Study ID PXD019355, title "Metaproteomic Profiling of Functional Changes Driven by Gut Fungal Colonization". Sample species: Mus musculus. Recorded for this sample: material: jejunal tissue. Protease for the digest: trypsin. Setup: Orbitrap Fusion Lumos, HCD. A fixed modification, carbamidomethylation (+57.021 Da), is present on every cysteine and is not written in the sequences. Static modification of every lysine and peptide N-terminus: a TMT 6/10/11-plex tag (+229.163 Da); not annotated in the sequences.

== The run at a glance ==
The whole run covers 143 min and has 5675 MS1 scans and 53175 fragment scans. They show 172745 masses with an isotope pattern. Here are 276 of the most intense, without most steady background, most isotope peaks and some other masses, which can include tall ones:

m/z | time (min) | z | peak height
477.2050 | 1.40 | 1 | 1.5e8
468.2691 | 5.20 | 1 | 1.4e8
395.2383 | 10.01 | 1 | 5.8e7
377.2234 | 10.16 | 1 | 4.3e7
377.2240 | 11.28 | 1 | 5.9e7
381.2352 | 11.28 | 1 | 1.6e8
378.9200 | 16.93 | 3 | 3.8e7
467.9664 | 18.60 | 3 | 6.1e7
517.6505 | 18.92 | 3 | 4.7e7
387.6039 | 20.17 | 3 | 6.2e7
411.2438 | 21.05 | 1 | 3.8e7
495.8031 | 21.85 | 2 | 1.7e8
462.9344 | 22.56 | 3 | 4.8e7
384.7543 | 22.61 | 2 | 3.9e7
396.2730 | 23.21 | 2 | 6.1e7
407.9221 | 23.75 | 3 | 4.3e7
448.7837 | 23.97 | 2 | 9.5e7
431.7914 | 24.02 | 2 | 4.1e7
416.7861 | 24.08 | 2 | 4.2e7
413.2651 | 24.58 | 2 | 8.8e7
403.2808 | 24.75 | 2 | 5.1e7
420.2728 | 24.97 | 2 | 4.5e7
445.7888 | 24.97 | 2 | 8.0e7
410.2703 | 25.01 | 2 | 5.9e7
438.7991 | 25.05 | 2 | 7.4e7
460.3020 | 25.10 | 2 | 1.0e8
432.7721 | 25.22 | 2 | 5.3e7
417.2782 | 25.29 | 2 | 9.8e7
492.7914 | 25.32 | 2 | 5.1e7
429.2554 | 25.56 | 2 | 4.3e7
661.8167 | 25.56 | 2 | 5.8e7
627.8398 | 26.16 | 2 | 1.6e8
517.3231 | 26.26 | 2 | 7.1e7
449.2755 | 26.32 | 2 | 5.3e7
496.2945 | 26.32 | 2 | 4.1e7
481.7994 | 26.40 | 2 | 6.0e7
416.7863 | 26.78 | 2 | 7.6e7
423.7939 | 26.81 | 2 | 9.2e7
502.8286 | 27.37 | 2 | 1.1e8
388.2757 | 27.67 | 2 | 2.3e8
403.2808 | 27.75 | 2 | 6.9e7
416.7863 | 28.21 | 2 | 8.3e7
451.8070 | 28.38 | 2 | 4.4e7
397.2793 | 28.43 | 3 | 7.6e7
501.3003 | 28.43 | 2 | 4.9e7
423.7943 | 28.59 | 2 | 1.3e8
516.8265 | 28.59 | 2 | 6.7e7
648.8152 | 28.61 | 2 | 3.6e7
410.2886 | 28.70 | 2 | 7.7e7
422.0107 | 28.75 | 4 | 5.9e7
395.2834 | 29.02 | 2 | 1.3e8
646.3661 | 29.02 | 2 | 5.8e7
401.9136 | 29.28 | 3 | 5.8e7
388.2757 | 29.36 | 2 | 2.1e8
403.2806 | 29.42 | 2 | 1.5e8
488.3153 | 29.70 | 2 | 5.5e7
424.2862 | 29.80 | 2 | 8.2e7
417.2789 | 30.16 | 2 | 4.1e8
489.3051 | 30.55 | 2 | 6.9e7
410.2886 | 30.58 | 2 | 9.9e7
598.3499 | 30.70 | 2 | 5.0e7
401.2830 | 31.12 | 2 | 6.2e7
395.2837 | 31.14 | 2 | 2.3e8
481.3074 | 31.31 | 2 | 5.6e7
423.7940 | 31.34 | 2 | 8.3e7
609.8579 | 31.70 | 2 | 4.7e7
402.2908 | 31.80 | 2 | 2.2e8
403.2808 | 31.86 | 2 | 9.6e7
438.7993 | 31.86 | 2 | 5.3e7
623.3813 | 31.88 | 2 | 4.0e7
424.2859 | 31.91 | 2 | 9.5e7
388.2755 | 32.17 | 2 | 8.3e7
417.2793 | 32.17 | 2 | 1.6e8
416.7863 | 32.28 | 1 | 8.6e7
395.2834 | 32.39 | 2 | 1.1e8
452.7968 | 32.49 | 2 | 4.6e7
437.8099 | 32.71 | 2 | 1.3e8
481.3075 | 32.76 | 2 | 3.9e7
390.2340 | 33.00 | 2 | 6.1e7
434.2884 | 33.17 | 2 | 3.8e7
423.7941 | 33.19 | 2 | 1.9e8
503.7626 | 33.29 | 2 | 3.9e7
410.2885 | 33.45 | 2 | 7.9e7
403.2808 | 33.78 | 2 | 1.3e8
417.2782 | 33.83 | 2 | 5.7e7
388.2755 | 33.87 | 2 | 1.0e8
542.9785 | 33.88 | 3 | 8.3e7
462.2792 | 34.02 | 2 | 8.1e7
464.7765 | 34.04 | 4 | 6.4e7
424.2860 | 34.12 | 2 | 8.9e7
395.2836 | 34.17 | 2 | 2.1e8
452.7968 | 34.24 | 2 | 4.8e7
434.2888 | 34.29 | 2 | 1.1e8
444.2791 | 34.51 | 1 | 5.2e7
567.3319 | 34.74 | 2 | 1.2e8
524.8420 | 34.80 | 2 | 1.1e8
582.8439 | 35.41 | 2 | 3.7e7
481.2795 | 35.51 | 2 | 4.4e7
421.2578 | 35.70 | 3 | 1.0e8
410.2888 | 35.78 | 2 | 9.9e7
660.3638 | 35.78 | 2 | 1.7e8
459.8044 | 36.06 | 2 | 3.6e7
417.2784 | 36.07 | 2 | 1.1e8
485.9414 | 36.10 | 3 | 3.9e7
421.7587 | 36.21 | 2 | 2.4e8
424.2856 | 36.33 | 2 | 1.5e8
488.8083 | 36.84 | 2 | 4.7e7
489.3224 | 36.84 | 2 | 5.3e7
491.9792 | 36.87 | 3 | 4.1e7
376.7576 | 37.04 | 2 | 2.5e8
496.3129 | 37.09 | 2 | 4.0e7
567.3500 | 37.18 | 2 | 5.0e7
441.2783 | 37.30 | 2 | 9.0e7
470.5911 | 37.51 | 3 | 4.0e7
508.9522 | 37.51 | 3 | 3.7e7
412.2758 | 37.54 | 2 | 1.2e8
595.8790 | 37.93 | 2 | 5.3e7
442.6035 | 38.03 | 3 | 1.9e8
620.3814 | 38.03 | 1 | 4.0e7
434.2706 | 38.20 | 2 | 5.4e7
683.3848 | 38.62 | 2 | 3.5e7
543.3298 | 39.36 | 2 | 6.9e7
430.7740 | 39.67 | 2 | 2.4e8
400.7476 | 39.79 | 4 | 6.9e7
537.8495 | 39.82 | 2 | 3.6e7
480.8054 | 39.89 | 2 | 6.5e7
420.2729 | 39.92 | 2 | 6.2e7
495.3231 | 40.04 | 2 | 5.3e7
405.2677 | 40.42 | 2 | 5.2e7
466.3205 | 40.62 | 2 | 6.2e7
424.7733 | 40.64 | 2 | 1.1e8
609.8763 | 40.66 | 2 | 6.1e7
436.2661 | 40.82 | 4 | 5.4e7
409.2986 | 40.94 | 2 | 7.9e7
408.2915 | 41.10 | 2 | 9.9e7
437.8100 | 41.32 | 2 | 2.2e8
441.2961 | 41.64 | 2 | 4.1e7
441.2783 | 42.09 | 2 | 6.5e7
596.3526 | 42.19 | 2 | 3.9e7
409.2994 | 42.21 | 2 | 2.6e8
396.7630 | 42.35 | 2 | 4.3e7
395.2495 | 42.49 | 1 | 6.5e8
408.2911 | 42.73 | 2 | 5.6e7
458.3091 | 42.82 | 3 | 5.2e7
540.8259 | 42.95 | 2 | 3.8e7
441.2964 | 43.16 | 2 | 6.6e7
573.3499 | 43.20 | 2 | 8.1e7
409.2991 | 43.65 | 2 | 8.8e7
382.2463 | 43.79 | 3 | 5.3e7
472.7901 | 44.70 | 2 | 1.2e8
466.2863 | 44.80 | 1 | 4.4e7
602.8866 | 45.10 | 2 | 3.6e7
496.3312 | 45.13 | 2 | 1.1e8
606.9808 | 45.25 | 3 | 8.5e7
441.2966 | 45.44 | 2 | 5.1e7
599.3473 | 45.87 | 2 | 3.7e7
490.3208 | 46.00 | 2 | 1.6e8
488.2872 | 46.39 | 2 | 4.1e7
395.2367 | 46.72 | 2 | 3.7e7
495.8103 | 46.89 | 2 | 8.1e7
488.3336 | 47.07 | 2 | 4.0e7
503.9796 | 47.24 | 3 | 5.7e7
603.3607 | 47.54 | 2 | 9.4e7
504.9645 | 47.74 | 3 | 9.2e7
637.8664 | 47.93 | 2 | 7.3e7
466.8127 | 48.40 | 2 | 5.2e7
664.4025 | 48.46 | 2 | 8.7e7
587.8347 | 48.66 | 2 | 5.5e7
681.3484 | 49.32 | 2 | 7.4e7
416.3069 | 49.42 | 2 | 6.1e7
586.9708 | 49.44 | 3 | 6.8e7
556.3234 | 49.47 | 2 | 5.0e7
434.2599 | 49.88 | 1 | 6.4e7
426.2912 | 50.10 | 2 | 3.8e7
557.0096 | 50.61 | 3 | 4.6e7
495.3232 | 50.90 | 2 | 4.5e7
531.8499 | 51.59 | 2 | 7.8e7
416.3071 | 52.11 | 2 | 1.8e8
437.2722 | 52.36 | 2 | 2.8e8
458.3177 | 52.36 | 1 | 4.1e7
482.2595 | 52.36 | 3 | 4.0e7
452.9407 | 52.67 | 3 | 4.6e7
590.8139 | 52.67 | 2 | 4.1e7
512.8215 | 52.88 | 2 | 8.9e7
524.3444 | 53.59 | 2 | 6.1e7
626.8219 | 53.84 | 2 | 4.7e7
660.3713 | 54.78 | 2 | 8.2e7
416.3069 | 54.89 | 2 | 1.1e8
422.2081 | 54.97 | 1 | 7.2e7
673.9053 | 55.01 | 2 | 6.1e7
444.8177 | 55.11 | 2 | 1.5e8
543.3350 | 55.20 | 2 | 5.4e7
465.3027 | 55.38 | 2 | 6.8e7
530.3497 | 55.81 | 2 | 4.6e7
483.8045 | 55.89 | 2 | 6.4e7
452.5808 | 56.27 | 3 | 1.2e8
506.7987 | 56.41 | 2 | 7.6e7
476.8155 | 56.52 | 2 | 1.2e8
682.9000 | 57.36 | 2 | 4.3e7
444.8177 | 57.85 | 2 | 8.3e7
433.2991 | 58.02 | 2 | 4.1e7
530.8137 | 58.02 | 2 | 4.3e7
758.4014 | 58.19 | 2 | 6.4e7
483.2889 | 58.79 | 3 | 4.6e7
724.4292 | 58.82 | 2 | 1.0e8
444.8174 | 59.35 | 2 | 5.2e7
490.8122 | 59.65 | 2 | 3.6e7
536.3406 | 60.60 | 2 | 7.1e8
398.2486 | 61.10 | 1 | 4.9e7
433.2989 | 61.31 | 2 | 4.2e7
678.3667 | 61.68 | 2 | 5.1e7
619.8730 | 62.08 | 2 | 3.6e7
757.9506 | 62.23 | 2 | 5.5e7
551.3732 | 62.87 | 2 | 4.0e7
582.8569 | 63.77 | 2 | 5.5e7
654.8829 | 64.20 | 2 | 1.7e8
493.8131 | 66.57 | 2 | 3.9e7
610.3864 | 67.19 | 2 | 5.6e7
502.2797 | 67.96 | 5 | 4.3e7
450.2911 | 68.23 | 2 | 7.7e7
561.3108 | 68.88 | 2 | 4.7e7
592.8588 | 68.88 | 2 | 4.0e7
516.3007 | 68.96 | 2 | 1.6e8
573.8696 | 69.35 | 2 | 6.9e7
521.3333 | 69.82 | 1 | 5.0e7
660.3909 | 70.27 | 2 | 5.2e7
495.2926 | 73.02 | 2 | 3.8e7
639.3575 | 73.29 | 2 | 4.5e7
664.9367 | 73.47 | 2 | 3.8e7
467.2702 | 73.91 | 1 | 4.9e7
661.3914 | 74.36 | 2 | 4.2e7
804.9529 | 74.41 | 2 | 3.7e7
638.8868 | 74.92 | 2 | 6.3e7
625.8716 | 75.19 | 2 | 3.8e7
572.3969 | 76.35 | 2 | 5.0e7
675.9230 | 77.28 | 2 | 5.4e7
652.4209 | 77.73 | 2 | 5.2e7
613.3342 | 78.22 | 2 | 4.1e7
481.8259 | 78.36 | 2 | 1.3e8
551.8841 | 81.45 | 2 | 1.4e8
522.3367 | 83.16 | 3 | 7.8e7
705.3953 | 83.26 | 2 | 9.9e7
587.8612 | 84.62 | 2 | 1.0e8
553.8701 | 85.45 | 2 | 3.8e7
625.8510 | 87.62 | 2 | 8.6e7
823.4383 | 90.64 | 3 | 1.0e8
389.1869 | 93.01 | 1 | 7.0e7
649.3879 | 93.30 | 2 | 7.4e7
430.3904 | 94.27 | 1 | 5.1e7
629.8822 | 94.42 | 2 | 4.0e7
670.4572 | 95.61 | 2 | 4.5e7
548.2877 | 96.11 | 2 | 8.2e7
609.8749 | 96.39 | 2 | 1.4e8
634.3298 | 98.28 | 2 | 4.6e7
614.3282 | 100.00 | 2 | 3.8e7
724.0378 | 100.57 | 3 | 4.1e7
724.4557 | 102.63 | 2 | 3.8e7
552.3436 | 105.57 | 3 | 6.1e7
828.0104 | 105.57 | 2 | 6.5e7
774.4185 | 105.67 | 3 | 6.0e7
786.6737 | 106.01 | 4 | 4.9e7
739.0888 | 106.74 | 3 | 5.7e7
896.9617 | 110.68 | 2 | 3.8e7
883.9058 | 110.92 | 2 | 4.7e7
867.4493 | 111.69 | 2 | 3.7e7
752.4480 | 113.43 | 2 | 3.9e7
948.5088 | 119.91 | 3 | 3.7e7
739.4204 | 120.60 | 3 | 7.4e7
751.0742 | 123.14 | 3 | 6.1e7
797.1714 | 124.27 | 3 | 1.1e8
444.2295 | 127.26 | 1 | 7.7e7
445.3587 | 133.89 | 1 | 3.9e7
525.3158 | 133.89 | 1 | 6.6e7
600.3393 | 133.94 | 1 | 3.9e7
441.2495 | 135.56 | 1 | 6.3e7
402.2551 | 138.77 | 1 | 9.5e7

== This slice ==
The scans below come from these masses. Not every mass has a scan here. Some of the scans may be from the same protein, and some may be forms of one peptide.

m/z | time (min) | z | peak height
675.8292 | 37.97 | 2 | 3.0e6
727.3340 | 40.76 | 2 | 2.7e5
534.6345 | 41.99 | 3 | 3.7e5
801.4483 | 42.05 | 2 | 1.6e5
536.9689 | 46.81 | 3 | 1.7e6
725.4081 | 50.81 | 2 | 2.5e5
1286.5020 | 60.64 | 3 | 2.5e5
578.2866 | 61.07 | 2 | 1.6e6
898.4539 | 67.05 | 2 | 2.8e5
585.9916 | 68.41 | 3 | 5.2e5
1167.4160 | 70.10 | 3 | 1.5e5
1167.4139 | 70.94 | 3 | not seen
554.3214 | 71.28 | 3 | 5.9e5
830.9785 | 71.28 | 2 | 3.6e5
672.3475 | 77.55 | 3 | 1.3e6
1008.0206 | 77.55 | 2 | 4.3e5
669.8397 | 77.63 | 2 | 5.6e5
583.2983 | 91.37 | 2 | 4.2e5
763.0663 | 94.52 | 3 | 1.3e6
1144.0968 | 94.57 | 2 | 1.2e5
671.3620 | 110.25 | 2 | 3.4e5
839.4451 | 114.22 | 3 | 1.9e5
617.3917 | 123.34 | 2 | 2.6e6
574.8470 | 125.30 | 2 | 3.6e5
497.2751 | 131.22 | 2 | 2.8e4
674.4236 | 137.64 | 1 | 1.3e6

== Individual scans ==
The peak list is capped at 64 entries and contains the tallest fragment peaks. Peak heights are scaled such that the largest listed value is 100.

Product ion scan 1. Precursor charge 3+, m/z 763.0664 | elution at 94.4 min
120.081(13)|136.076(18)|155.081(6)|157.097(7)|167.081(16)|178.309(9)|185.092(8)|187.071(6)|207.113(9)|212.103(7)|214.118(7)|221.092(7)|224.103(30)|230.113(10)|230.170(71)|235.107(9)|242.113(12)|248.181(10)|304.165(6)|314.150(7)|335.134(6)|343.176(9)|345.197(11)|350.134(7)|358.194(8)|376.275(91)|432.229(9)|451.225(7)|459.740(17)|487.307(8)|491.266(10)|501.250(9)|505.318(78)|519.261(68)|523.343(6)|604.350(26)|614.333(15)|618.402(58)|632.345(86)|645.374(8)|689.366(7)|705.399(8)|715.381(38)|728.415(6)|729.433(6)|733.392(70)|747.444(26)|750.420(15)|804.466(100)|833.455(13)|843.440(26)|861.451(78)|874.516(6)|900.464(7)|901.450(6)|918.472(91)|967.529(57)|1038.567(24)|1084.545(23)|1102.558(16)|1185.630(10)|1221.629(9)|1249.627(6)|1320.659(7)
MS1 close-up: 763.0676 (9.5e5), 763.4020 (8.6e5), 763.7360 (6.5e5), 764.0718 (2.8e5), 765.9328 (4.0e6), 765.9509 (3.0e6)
Putative IDs: {"DSSITQGPSFAYGELEK": "99%"}
Peaks accounted for: 376.275 y1, 505.318 y2, 618.402 y3, 747.444 y4, 804.466 y5, 967.529 y6, 1038.567 y7, 1185.630 y8, 345.197 b1, 432.229 b2, 519.261 b3, 632.345 b4, 733.392 b5, 861.451 b6, 918.472 b7, 1102.558 b9, 1249.627 b10, 1320.659 b11, 487.307 y2-H2O, 729.433 y4-H2O, 501.250 b3-H2O, 614.333 b4-H2O, 715.381 b5-H2O, 843.440 b6-H2O, 900.464 b7-H2O, 901.450 b7-NH3, 1084.545 b9-H2O, 491.266 a3, 604.350 a4, 705.399 a5, 833.455 a6, 1221.629 a10, 155.081 internal GP, 157.097 internal PS-CO, 167.081 internal PS-H2O, 185.092 internal PS, 187.071 internal GE, 207.113 internal SF-CO, 212.103 internal TQ-H2O, 221.092 internal YG, 224.103 internal GPS-H2O, 230.113 internal TQ, 235.107 internal SF, 242.113 internal GPS, 350.134 internal YGE, 120.081 imm. F, 136.076 imm. Y, 230.170 cleaved tag

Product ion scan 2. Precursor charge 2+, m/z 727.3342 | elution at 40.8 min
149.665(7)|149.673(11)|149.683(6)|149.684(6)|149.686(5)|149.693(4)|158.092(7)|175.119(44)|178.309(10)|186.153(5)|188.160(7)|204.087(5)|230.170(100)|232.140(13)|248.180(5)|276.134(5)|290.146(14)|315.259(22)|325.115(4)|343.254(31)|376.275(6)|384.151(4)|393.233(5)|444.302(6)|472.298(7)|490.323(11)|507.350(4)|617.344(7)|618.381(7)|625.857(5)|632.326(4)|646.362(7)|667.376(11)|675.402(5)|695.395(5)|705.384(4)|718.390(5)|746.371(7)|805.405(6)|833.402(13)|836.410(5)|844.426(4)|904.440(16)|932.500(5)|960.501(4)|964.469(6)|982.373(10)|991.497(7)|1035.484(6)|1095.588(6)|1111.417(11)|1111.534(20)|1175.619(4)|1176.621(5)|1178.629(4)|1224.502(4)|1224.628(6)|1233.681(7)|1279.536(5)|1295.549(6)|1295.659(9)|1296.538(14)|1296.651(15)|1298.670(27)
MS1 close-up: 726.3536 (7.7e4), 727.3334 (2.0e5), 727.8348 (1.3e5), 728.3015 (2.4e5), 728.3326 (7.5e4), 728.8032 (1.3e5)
Putative IDs: {"LECGGSAMEDR": "99%"}
Peaks accounted for: 175.119 y1, 290.146 y2, 982.373 y9, 1111.417 y10, 343.254 b1, 472.298 b2, 632.326 b3, 746.371 b5, 833.402 b6, 904.440 b7, 1035.484 b8, 158.092 y1-NH3, 315.259 a1, 444.302 a2, 805.405 a6, 230.170 cleaved tag

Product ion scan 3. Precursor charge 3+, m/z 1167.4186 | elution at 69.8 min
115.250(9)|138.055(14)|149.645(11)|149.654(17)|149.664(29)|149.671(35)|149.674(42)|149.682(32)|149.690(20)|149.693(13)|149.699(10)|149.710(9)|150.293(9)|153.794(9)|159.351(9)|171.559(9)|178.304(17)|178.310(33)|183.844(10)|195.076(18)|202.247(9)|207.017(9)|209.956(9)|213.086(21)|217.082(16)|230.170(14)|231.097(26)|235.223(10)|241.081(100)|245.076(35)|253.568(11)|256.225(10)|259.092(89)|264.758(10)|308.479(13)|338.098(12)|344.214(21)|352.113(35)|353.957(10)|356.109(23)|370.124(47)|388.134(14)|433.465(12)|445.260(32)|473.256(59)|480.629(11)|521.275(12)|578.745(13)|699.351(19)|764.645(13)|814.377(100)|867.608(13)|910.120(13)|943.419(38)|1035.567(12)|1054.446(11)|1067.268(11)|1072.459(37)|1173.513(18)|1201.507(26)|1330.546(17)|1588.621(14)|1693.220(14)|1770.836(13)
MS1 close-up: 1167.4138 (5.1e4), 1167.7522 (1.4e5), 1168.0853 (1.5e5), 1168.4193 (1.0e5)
Putative IDs: {"NEPEDEEEEEEEEEEEDDEEEEEDEE": "90%"}
Peaks accounted for: 344.214 b1, 473.256 b2, 699.351 b4, 814.377 b5, 943.419 b6, 1072.459 b7, 1201.507 b8, 1330.546 b9, 1588.621 b11, 259.092 y2-H2O, 1054.446 b7-H2O, 445.260 a2, 1173.513 a8, 370.124 internal EEE-H2O, 388.134 internal EEE, 230.170 cleaved tag

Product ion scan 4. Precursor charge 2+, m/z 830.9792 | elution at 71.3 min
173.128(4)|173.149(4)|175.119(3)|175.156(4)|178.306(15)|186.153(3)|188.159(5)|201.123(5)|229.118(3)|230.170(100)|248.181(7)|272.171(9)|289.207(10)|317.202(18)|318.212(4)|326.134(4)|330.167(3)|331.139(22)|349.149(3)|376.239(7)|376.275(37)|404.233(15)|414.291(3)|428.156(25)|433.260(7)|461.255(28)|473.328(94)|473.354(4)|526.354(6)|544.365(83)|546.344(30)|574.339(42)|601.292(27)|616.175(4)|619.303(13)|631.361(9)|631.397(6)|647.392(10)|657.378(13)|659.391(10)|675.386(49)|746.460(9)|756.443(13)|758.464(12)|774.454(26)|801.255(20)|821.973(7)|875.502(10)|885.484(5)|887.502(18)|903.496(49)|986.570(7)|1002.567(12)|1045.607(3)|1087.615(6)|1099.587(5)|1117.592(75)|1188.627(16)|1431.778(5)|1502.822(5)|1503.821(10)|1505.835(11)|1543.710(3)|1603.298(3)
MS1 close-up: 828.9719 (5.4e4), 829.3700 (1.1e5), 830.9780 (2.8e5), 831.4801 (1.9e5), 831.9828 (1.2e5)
Putative IDs: {"SSGLTVEVDAPK": "99%"}
Peaks accounted for: 376.275 y1, 473.328 y2, 544.365 y3, 659.391 y4, 758.464 y5, 887.502 y6, 986.570 y7, 1087.615 y8, 317.202 b1, 404.233 b2, 461.255 b3, 574.339 b4, 675.386 b5, 774.454 b6, 903.496 b7, 1002.567 b8, 1117.592 b9, 1188.627 b10, 526.354 y3-H2O, 657.378 b5-H2O, 756.443 b6-H2O, 885.484 b7-H2O, 1099.587 b9-H2O, 289.207 a1, 376.239 a2, 433.260 a3, 546.344 a4, 647.392 a5, 746.460 a6, 875.502 a7, 821.973 parent-H2O 2+, 173.128 internal TV-CO, 201.123 internal TV, 229.118 internal VE, 330.167 internal TVE, 230.170 cleaved tag

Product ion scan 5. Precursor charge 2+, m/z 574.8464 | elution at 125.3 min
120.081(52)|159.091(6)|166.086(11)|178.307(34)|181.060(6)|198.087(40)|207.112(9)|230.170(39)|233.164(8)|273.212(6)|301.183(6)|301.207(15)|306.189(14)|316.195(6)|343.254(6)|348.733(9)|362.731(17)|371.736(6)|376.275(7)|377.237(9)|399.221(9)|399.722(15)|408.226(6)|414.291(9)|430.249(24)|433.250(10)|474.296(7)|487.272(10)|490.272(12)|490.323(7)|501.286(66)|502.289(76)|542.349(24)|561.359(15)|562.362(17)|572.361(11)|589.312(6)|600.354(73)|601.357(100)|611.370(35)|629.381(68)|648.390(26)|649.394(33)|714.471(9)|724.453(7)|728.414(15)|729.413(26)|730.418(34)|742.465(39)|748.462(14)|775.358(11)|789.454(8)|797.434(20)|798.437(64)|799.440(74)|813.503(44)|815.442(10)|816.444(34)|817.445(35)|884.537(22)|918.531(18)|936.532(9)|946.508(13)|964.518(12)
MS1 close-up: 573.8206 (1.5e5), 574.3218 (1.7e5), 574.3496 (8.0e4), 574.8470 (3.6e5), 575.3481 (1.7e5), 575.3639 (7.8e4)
Putative IDs: {"ALQSLAAVF": "99%"}
Peaks accounted for: 166.086 y1, 301.207 b1, 414.291 b2, 542.349 b3, 629.381 b4, 742.465 b5, 813.503 b6, 884.537 b7, 611.370 b4-H2O, 724.453 b5-H2O, 273.212 a1, 714.471 a5, 120.081 imm. F, 230.170 cleaved tag

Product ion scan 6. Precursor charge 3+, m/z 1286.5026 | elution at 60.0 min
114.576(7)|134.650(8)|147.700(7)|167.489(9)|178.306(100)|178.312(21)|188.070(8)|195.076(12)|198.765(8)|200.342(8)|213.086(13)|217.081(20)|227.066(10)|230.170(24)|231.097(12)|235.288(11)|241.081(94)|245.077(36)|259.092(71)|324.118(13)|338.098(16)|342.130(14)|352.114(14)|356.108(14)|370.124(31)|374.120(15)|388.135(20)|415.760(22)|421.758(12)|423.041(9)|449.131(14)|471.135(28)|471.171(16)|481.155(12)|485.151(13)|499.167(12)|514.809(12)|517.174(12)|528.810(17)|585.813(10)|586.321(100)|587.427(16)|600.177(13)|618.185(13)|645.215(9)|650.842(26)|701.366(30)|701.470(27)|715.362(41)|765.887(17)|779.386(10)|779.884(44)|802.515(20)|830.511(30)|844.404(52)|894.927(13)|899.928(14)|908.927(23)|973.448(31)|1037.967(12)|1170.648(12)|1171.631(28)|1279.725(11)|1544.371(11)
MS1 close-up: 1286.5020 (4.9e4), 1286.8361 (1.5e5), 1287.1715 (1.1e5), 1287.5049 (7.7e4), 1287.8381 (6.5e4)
Against scan 3, the neutral mass is about 357.25 Da heavier. Moved by the same mass: scan 3's b1 to 701.470 (b2 here), b2 to 830.511 (b3 here), b5 to 1171.631 (b6 here).
Putative IDs: {"KNEPEDEEEEEEEEEEEDDEEEEEDEE": "90%"}
Peaks accounted for: 587.427 b1, 701.470 b2, 830.511 b3, 415.760 b3 2+, 528.810 b5 2+, 1171.631 b6, 586.321 b6 2+, 650.842 b7 2+, 715.362 b8 2+, 779.884 b9 2+, 844.404 b10 2+, 908.927 b11 2+, 973.448 b12 2+, 1037.967 b13 2+, 259.092 y2-H2O, 374.120 y3-H2O, 899.928 b11-H2O 2+, 802.515 a3, 217.081 internal ED-CO, 227.066 internal ED-H2O, 245.077 internal ED, 324.118 internal PED-H2O, 342.130 internal PED, 370.124 internal EEE-H2O, 388.135 internal EEE, 471.171 internal EPED, 517.174 internal EEEE, 230.170 cleaved tag

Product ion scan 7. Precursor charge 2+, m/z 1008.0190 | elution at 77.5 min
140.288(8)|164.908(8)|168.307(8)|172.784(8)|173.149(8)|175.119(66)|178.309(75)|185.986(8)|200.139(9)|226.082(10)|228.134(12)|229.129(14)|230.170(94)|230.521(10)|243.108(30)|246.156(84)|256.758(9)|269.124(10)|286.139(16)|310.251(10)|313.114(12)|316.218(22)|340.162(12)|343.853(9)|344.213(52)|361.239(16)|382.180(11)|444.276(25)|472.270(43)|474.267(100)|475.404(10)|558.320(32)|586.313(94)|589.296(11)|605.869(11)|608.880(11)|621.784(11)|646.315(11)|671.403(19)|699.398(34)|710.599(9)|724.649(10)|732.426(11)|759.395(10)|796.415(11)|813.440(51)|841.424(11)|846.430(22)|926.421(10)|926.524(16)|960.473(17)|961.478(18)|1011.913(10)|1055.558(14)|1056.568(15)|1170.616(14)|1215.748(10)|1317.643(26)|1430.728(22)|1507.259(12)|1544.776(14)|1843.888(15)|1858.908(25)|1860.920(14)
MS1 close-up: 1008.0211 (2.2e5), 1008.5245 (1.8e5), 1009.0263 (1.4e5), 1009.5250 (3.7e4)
Putative IDs: {"NQNINLENSLGDVEAR": "99%"}
Peaks accounted for: 175.119 y1, 246.156 y2, 474.267 y4, 589.296 y5, 646.315 y6, 759.395 y7, 846.430 y8, 960.473 y9, 344.213 b1, 472.270 b2, 586.313 b3, 699.398 b4, 813.440 b5, 926.524 b6, 1055.558 b7, 229.129 y2-NH3, 796.415 b5-NH3, 316.218 a1, 444.276 a2, 558.320 a3, 671.403 a4, 200.139 internal NI-CO, 228.134 internal NI, 243.108 internal QN, 286.139 internal LGD, 230.170 cleaved tag, 961.478 y9 13C, 1056.568 b7 13C

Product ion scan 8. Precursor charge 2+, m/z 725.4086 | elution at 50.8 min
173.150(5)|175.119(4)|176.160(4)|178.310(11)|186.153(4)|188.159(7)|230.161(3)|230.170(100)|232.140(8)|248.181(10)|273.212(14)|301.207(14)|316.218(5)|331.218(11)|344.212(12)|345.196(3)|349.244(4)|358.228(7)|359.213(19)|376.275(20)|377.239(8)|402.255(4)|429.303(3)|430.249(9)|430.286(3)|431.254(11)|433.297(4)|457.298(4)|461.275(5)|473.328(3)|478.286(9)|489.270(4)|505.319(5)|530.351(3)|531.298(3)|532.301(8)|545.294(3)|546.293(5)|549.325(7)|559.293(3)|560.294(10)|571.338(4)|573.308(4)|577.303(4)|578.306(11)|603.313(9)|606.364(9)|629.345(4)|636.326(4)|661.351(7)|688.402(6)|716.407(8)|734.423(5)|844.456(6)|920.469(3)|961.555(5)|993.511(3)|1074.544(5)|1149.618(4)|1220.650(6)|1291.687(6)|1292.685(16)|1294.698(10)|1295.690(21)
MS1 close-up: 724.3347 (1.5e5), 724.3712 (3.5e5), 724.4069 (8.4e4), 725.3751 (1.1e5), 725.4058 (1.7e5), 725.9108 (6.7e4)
Putative IDs: {"AGMGGIQTEK": "99%"}
Peaks accounted for: 376.275 y1, 505.319 y2, 606.364 y3, 734.423 y4, 961.555 y7, 1149.618 y9, 301.207 b1, 358.228 b2, 489.270 b3, 546.293 b4, 603.313 b5, 716.407 b6, 844.456 b7, 1074.544 b9, 273.212 a1, 461.275 a3, 688.402 a6, 230.170 cleaved tag

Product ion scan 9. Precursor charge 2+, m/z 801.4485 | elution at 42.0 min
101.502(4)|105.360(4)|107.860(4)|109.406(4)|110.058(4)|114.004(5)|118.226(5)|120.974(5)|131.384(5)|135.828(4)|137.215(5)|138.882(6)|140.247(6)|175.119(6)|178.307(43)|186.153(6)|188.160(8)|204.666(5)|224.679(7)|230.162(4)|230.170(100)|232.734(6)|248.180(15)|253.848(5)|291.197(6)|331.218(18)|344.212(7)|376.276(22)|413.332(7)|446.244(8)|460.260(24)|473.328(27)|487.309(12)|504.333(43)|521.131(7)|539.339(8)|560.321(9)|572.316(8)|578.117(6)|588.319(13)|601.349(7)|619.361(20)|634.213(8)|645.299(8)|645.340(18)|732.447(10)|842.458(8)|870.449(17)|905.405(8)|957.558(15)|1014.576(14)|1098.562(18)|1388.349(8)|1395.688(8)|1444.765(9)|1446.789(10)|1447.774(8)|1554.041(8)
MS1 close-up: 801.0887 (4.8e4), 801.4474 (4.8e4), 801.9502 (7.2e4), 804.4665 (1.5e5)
Putative IDs: {"TEQGPQIDQK": "99%"}
Peaks accounted for: 376.276 y1, 504.333 y2, 619.361 y3, 732.447 y4, 957.558 y6, 1014.576 y7, 331.218 b1, 460.260 b2, 588.319 b3, 645.340 b4, 870.449 b6, 1098.562 b8, 487.309 y2-NH3, 601.349 y3-H2O, 560.321 a3, 842.458 a6, 230.170 cleaved tag

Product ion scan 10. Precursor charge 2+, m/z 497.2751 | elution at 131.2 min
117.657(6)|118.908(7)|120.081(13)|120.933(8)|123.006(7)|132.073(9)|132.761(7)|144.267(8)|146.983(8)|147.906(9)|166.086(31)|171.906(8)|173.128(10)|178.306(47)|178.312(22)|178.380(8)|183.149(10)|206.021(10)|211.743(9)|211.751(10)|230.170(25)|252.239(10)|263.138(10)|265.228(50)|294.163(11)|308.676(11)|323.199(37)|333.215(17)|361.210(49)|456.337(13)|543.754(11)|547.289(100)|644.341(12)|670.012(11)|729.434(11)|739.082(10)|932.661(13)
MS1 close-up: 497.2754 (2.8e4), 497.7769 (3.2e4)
Putative IDs: no peptide assigned

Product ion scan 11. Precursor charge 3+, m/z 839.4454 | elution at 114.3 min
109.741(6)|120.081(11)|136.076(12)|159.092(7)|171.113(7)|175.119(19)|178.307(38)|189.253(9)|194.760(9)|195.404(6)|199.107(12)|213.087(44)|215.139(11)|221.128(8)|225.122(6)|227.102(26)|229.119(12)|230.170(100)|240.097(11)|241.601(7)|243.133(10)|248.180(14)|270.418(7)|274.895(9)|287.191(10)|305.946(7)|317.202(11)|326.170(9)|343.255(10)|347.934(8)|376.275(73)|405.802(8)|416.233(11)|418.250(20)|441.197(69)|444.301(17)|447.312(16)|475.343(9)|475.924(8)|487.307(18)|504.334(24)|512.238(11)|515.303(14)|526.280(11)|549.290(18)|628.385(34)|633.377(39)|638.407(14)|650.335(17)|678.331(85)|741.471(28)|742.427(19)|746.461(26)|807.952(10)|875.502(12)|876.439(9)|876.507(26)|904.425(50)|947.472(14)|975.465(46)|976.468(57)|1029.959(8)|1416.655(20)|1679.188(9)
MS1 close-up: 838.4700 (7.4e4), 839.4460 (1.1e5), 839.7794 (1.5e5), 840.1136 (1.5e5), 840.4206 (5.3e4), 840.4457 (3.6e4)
Putative IDs: {"STMEPEAPDLDLIEIEQK": "99%"}
Peaks accounted for: 376.275 y1, 504.334 y2, 633.377 y3, 746.461 y4, 875.502 y5, 317.202 b1, 418.250 b2, 549.290 b3, 678.331 b4, 904.425 b6, 975.465 b7, 487.307 y2-NH3, 650.335 a4, 947.472 a7, 326.170 internal PDL, 441.197 internal PDLD, 230.170 cleaved tag

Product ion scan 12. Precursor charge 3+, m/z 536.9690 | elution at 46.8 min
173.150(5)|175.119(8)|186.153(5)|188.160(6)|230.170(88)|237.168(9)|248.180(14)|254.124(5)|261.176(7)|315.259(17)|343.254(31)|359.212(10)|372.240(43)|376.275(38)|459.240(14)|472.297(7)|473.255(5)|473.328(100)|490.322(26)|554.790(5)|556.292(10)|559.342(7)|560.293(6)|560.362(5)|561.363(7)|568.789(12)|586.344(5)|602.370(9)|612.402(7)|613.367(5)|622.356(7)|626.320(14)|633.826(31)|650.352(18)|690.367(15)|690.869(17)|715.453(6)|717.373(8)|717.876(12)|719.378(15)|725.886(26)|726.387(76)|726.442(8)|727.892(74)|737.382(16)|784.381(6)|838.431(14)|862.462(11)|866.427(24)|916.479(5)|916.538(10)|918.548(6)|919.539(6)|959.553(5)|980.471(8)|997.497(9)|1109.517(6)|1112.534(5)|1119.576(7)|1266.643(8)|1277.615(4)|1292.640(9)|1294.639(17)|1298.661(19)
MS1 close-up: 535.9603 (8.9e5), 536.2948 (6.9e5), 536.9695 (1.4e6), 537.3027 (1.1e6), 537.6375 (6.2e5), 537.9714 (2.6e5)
Putative IDs: {"LFCSENRPK": "99%"}
Peaks accounted for: 376.275 y1, 473.328 y2, 237.168 y2 2+, 372.240 y4 2+, 959.553 y6, 1119.576 y7, 560.293 y7 2+, 1266.643 y8, 633.826 y8 2+, 343.254 b1, 490.322 b2, 650.352 b3, 737.382 b4, 866.427 b5, 980.471 b6, 568.789 b7 2+, 612.402 y3-NH3, 726.442 y4-NH3, 719.378 b4-H2O, 315.259 a1, 622.356 a3, 838.431 a5, 230.170 cleaved tag

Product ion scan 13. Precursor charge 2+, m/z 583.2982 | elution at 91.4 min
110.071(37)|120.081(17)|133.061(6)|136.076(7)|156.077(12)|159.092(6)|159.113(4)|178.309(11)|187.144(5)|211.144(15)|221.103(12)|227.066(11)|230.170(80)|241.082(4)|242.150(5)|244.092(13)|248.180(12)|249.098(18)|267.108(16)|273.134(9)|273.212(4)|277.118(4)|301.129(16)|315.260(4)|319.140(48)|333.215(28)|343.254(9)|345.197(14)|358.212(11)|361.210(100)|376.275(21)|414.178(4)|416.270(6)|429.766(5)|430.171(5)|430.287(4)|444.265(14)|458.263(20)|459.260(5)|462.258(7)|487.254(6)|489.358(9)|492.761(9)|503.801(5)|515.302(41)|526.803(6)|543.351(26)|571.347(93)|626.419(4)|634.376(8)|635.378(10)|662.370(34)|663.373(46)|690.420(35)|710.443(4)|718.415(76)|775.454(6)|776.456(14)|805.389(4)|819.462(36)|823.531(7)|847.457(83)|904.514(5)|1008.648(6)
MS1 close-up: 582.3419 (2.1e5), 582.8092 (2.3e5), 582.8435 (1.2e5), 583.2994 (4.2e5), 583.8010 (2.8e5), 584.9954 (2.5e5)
Putative IDs: {"MPLFEHY": "98%"}
Peaks accounted for: 319.140 y2, 805.389 y6, 361.210 b1, 458.263 b2, 571.347 b3, 718.415 b4, 847.457 b5, 492.761 b6 2+, 301.129 y2-H2O, 430.171 y3-H2O, 333.215 a1, 543.351 a3, 690.420 a4, 819.462 a5, 211.144 internal PL, 249.098 internal EH-H2O, 267.108 internal EH, 277.118 internal FE, 358.212 internal PLF, 414.178 internal FEH, 487.254 internal PLFE, 110.071 imm. H, 120.081 imm. F, 136.076 imm. Y, 230.170 cleaved tag

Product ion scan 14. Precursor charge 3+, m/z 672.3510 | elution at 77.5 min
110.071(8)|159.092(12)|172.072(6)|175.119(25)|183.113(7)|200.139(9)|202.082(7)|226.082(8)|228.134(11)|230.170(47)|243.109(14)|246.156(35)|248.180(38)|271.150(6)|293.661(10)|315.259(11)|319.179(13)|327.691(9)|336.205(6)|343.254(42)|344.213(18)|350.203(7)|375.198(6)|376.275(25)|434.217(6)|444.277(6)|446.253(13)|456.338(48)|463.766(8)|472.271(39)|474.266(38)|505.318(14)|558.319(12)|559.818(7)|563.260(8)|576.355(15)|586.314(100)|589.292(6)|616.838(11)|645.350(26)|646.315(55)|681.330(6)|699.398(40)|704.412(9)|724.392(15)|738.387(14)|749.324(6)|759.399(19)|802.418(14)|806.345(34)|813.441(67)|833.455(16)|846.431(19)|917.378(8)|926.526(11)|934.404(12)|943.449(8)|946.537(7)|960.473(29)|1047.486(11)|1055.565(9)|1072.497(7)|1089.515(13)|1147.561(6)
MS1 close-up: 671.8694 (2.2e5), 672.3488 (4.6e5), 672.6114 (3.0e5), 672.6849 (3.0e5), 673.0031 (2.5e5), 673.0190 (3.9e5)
Same neutral mass as scan 7, in a different charge state and at about the same time. Shared peaks include that scan's y1, y2, y4, y5, y6, y7, y8 and y9.
Putative IDs: {"NQNINLENSLGDVEAR": "99%"}
Peaks accounted for: 175.119 y1, 246.156 y2, 375.198 y3, 474.266 y4, 589.292 y5, 646.315 y6, 759.399 y7, 846.431 y8, 960.473 y9, 1089.515 y10, 344.213 b1, 472.271 b2, 586.314 b3, 699.398 b4, 813.441 b5, 926.526 b6, 1055.565 b7, 943.449 y9-NH3, 1072.497 y10-NH3, 444.277 a2, 558.319 a3, 200.139 internal NI-CO, 202.082 internal NS, 228.134 internal NI, 243.109 internal QN, 230.170 cleaved tag

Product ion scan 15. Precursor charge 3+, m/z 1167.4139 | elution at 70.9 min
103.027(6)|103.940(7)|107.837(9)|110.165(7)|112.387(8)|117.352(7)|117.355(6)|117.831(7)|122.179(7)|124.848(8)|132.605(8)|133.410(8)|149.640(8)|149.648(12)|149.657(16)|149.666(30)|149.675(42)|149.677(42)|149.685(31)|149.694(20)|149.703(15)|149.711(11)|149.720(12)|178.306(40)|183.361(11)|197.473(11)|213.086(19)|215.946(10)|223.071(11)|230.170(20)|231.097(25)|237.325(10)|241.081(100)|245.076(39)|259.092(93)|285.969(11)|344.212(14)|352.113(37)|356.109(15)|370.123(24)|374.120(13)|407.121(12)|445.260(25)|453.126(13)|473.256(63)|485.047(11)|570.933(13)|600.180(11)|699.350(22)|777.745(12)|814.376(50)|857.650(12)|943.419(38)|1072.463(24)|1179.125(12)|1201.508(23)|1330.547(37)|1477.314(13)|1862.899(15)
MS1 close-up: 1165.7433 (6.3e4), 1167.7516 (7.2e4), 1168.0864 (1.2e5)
Same precursor as scan 3. The peaks in common include that scan's b1, b2, b4, b5, b6, b7, b8 and b9.
Putative IDs: {"NEPEDEEEEEEEEEEEDDEEEEEDEE": "90%"}
Peaks accounted for: 344.212 b1, 473.256 b2, 699.350 b4, 814.376 b5, 943.419 b6, 1072.463 b7, 1201.508 b8, 1330.547 b9, 259.092 y2-H2O, 374.120 y3-H2O, 445.260 a2, 230.170 cleaved tag

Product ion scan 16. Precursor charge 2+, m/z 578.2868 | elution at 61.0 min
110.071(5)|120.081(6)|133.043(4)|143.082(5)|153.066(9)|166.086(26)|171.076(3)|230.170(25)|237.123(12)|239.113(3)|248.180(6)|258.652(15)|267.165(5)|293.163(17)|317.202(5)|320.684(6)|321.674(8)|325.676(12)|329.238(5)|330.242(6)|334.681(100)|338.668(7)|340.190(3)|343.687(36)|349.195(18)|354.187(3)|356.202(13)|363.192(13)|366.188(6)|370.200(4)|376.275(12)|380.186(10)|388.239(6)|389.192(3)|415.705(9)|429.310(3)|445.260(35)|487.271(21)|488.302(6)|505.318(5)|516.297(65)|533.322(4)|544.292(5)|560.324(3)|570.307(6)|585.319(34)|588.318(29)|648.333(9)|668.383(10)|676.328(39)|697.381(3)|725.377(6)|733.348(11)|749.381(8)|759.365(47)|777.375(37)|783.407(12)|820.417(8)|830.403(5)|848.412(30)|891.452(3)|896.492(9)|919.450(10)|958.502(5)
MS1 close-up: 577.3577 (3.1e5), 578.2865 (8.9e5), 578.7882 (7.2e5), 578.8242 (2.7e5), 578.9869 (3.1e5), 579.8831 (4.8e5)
Putative IDs: {"SAGACTAAAF": "99%"}
Peaks accounted for: 166.086 y1, 237.123 y2, 317.202 b1, 388.239 b2, 445.260 b3, 516.297 b4, 676.328 b5, 777.375 b6, 848.412 b7, 919.450 b8, 759.365 b6-H2O, 830.403 b7-H2O, 488.302 a4, 648.333 a5, 749.381 a6, 820.417 a7, 891.452 a8, 120.081 imm. F, 133.043 imm. C(cam), 230.170 cleaved tag

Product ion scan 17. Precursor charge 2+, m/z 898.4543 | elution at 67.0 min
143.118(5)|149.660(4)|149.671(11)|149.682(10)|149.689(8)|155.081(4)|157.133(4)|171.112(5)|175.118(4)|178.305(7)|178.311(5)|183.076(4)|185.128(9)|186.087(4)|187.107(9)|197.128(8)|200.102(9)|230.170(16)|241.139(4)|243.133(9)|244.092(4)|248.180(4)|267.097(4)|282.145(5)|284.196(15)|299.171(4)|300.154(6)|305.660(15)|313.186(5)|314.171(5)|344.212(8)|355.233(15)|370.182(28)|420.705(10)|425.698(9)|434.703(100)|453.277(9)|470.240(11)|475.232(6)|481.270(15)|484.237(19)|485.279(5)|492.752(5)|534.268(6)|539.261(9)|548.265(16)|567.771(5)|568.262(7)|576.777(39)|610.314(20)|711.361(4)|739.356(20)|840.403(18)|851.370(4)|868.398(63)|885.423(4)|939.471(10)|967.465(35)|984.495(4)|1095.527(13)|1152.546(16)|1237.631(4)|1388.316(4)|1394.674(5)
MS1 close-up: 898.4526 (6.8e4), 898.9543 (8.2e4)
Putative IDs: {"NHEEEVQGLEAQIA": "99%"}
Peaks accounted for: 344.212 b1, 481.270 b2, 610.314 b3, 739.356 b4, 868.398 b5, 967.465 b6, 1095.527 b7, 548.265 b7 2+, 1152.546 b8, 576.777 b8 2+, 1394.674 b10, 185.128 y2-H2O, 313.186 y3-H2O, 314.171 y3-NH3, 851.370 b5-NH3, 539.261 b7-H2O 2+, 567.771 b8-H2O 2+, 568.262 b8-NH3 2+, 453.277 a2, 711.361 a4, 840.403 a5, 939.471 a6, 282.145 internal GLE-H2O, 299.171 internal QGL, 300.154 internal GLE, 230.170 cleaved tag

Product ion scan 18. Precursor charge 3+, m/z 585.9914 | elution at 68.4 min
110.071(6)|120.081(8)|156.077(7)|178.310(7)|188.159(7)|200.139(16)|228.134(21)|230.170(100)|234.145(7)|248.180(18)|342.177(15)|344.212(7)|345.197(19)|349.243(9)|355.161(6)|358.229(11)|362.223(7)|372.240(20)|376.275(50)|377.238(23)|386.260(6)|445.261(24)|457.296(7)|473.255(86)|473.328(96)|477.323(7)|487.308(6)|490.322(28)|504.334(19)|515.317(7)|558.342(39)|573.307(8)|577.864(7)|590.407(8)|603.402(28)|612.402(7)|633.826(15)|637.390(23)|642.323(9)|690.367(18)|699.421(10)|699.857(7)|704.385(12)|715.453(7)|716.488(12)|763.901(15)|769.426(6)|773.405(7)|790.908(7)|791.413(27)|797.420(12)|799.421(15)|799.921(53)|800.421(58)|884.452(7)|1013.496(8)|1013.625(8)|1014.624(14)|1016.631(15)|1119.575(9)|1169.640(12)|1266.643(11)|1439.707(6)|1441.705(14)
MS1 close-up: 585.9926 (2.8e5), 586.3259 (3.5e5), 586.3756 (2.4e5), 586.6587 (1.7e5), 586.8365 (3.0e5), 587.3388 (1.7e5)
Compared with scan 12, this peptide measures about 147.07 Da heavier. Recurring here: that scan's y1, y2, y4 2+, y7, y8 and y8 2+. Shifted by that mass: that scan's b1 to 490.322 (b2 here), b2 to 637.390 (b3 here), b3 to 797.420 (b4 here), b4 to 884.452 (b5 here), b5 to 1013.496 (b6 here).
Putative IDs: {"FLFCSENRPK": "99%"}
Peaks accounted for: 376.275 y1, 473.328 y2, 372.240 y4 2+, 1119.575 y7, 1266.643 y8, 633.826 y8 2+, 690.367 y9 2+, 377.238 b1, 490.322 b2, 637.390 b3, 797.420 b4, 884.452 b5, 1013.496 b6, 642.323 b8 2+, 612.402 y3-NH3, 349.243 a1, 769.426 a4, 120.081 imm. F, 230.170 cleaved tag

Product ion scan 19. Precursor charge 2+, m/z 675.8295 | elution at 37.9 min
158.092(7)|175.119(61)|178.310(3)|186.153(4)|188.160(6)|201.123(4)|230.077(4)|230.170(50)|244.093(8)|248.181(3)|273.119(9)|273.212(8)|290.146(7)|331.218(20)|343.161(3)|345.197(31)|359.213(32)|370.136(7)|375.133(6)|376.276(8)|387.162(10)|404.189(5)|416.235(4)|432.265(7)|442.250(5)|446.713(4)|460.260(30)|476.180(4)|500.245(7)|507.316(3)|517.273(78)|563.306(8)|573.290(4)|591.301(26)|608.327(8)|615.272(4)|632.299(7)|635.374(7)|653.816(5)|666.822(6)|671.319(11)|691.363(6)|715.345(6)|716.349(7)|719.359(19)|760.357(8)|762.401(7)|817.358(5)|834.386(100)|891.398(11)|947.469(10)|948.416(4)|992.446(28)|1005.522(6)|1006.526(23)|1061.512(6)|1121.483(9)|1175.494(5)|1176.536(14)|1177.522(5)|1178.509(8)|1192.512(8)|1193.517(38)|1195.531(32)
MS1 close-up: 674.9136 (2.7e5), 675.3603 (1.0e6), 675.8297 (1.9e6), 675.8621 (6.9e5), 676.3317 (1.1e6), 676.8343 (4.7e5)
Putative IDs: {"ETMQDLNDR": "99%"}
Peaks accounted for: 175.119 y1, 290.146 y2, 404.189 y3, 517.273 y4, 632.299 y5, 760.357 y6, 891.398 y7, 992.446 y8, 359.213 b1, 460.260 b2, 591.301 b3, 719.359 b4, 834.386 b5, 947.469 b6, 1061.512 b7, 1176.536 b8, 158.092 y1-NH3, 273.119 y2-NH3, 387.162 y3-NH3, 500.245 y4-NH3, 615.272 y5-NH3, 442.250 b2-H2O, 573.290 b3-H2O, 817.358 b5-NH3, 331.218 a1, 432.265 a2, 563.306 a3, 691.363 a4, 666.822 parent-H2O 2+, 230.077 internal ND, 244.093 internal QD, 343.161 internal DLN, 375.133 internal MQD, 476.180 internal TMQD, 230.170 cleaved tag

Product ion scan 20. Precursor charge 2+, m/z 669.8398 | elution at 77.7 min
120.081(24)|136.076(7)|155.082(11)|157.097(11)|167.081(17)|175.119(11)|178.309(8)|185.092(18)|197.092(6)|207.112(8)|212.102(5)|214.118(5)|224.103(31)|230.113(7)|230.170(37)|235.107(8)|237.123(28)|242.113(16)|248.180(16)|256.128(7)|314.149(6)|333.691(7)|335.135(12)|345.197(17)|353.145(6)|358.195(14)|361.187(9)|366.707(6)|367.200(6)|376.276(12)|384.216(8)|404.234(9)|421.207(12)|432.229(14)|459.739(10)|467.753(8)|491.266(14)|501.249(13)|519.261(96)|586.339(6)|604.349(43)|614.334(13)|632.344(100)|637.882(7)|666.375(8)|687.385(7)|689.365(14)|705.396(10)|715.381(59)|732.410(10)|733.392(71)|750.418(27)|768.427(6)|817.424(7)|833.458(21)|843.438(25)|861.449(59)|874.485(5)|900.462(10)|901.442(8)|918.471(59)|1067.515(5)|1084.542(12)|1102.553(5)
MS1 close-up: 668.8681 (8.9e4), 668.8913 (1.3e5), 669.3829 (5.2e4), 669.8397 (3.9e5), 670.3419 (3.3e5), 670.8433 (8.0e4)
Against scan 1, this peptide measures about 948.51 Da lighter. The peaks in common include scan 1's b1, b2, b3, b4, b5, b6, b7 and b9. Moved by the same mass: scan 1's y8 to 237.123 (y2 here).
Putative IDs: {"DSSITQGPSFA": "99%"}
Peaks accounted for: 237.123 y2, 421.207 y4, 345.197 b1, 432.229 b2, 519.261 b3, 632.344 b4, 733.392 b5, 861.449 b6, 918.471 b7, 1102.553 b9, 501.249 b3-H2O, 614.334 b4-H2O, 715.381 b5-H2O, 843.438 b6-H2O, 900.462 b7-H2O, 901.442 b7-NH3, 1084.542 b9-H2O, 404.234 a2, 491.266 a3, 604.349 a4, 705.396 a5, 833.458 a6, 155.082 internal GP, 157.097 internal PS-CO, 167.081 internal PS-H2O, 185.092 internal PS, 207.112 internal SF-CO, 212.102 internal TQ-H2O, 224.103 internal GPS-H2O, 230.113 internal TQ, 235.107 internal SF, 242.113 internal GPS, 120.081 imm. F, 230.170 cleaved tag

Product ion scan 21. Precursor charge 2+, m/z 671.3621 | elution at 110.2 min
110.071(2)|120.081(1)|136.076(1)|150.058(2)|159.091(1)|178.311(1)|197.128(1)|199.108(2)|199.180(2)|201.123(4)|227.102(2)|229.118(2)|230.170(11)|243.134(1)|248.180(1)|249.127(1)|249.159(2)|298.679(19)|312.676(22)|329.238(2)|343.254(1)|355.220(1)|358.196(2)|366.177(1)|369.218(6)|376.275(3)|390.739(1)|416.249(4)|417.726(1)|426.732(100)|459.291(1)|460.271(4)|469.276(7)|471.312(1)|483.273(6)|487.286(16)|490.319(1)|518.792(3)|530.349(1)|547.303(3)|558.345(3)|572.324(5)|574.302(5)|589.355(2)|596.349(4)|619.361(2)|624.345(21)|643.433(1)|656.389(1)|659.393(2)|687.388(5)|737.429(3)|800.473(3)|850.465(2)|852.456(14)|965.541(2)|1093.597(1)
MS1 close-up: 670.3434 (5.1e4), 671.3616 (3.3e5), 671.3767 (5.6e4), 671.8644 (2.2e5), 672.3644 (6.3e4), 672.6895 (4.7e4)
Putative IDs: {"WAHLDIAGVM": "99%"}
Peaks accounted for: 150.058 y1, 249.127 y2, 416.249 b1, 487.286 b2, 624.345 b3, 737.429 b4, 852.456 b5, 426.732 b5 2+, 965.541 b6, 483.273 b6 2+, 518.792 b7 2+, 1093.597 b8, 547.303 b8 2+, 469.276 b2-H2O, 417.726 b5-H2O 2+, 459.291 a2, 596.349 a3, 201.123 internal LD-CO, 229.118 internal LD, 366.177 internal HLD, 110.071 imm. H, 159.091 imm. W, 230.170 cleaved tag

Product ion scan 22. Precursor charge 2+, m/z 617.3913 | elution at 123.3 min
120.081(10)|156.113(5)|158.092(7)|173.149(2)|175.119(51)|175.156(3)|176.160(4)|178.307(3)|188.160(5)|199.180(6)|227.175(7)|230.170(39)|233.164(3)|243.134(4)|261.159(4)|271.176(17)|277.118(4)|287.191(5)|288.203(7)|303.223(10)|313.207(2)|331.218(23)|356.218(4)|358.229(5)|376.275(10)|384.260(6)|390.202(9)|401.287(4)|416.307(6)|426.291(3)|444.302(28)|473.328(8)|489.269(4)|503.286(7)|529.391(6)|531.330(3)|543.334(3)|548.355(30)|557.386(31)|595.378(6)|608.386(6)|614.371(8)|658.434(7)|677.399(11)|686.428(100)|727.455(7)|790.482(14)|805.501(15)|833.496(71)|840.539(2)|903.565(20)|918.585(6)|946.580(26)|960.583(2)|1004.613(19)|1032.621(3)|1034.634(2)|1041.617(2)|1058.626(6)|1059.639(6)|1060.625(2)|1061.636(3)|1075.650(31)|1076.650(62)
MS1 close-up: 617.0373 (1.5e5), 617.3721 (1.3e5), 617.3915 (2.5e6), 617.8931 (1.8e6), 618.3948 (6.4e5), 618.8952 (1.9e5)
Putative IDs: {"TLIEFLLR": "99%"}
Peaks accounted for: 175.119 y1, 288.203 y2, 401.287 y3, 548.355 y4, 677.399 y5, 790.482 y6, 903.565 y7, 331.218 b1, 444.302 b2, 557.386 b3, 686.428 b4, 833.496 b5, 946.580 b6, 158.092 y1-NH3, 271.176 y2-NH3, 384.260 y3-NH3, 531.330 y4-NH3, 426.291 b2-H2O, 303.223 a1, 416.307 a2, 529.391 a3, 658.434 a4, 805.501 a5, 918.585 a6, 608.386 parent-H2O 2+, 199.180 internal LI-CO, 227.175 internal LI, 233.164 internal FL-CO, 243.134 internal IE, 261.159 internal FL, 277.118 internal EF, 356.218 internal LIE, 390.202 internal IEF, 503.286 internal LIEF, 120.081 imm. F, 230.170 cleaved tag

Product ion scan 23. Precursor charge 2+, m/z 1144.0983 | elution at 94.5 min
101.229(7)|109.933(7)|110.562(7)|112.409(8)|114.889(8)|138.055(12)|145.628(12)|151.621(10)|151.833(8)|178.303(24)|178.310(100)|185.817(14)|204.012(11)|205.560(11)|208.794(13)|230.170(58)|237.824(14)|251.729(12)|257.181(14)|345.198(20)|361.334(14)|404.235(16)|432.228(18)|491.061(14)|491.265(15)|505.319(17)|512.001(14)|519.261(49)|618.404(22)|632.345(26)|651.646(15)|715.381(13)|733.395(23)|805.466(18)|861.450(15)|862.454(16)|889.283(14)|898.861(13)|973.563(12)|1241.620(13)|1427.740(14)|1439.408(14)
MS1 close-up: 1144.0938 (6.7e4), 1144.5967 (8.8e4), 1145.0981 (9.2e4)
The same neutral mass as scan 1, in a different charge state and at about the same time. The peaks in common include scan 1's b1, b2, b3, b4, b5, b6, y2 and y3.
Putative IDs: {"DSSITQGPSFAYGELEK": "99%"}
Peaks accounted for: 505.319 y2, 618.404 y3, 345.198 b1, 432.228 b2, 519.261 b3, 632.345 b4, 733.395 b5, 861.450 b6, 715.381 b5-H2O, 404.235 a2, 491.265 a3, 230.170 cleaved tag

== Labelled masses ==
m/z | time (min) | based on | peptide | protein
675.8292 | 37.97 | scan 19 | ETMQDLNDR | Krt18 (or a close relative)
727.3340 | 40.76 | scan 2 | LECGGSAMEDR | Aldh1a3
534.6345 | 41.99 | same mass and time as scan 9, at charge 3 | TEQGPQIDQK | Aldh1a3
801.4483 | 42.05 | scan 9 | TEQGPQIDQK | Aldh1a3
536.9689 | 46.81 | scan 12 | LFCSENRPK | Hmgb2
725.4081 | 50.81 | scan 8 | AGMGGIQTEK | Krt18 (or a close relative)
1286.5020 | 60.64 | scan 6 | KNEPEDEEEEEEEEEEEDDEEEEEDEE | Hmgb2
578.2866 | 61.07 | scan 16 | SAGACTAAAF | Lap3
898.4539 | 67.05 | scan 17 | NHEEEVQGLEAQIA | Krt18 (or a close relative)
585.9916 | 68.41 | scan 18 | FLFCSENRPK | Hmgb2
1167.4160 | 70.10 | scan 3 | NEPEDEEEEEEEEEEEDDEEEEEDEE | Hmgb2
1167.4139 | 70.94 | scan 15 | NEPEDEEEEEEEEEEEDDEEEEEDEE | Hmgb2
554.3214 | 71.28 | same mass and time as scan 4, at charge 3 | SSGLTVEVDAPK | Krt18 (or a close relative)
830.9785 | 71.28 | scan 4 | SSGLTVEVDAPK | Krt18 (or a close relative)
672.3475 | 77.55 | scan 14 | NQNINLENSLGDVEAR | Krt18 (or a close relative)
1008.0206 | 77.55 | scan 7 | NQNINLENSLGDVEAR | Krt18 (or a close relative)
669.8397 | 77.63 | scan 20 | DSSITQGPSFA | Myh11
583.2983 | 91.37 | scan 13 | MPLFEHY | Lap3
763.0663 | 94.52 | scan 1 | DSSITQGPSFAYGELEK | Myh11
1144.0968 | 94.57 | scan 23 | DSSITQGPSFAYGELEK | Myh11
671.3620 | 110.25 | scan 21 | WAHLDIAGVM | Lap3
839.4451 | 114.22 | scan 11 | STMEPEAPDLDLIEIEQK | Snx9
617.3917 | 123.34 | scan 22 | TLIEFLLR | Lap3
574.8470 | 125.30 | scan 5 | ALQSLAAVF | Snx9
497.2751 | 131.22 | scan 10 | not assigned | -
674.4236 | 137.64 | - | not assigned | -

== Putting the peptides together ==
- Scans 1, 20 and 23: 2 peptides of Myosin-11 (Myh11, A0A338P6K2). These scans cover residues 207-223 of its 1979 residues.
- Scans 2 and 9: 2 peptides of Retinaldehyde dehydrogenase 3 (Aldh1a3, Q9JHW9). These scans cover residues 351-360 and 379-389 of its 512 residues.
- Scans 3, 6, 12, 15 and 18: 4 peptides of High mobility group protein B2 (Hmgb2, P30681). These scans cover residues 103-112 and 184-210 of its 210 residues.
- Scans 4, 7, 8, 14, 17 and 19: 5 peptides of Keratin, type I cytoskeletal 18 (Krt18, P05784). These scans cover residues 64-82, 209-234 and 308-323 of its 423 residues.
- Scans 5 and 11: 2 peptides of Sorting nexin-9 (Snx9, Q91VH2). These scans cover residues 381-398 and 441-449 of its 595 residues.
- Scans 13, 16, 21 and 22: 4 peptides of Cytosol aminopeptidase (Lap3, Q9CPY7). These scans cover residues 432-438, 458-467, 477-486 and 506-513 of its 519 residues.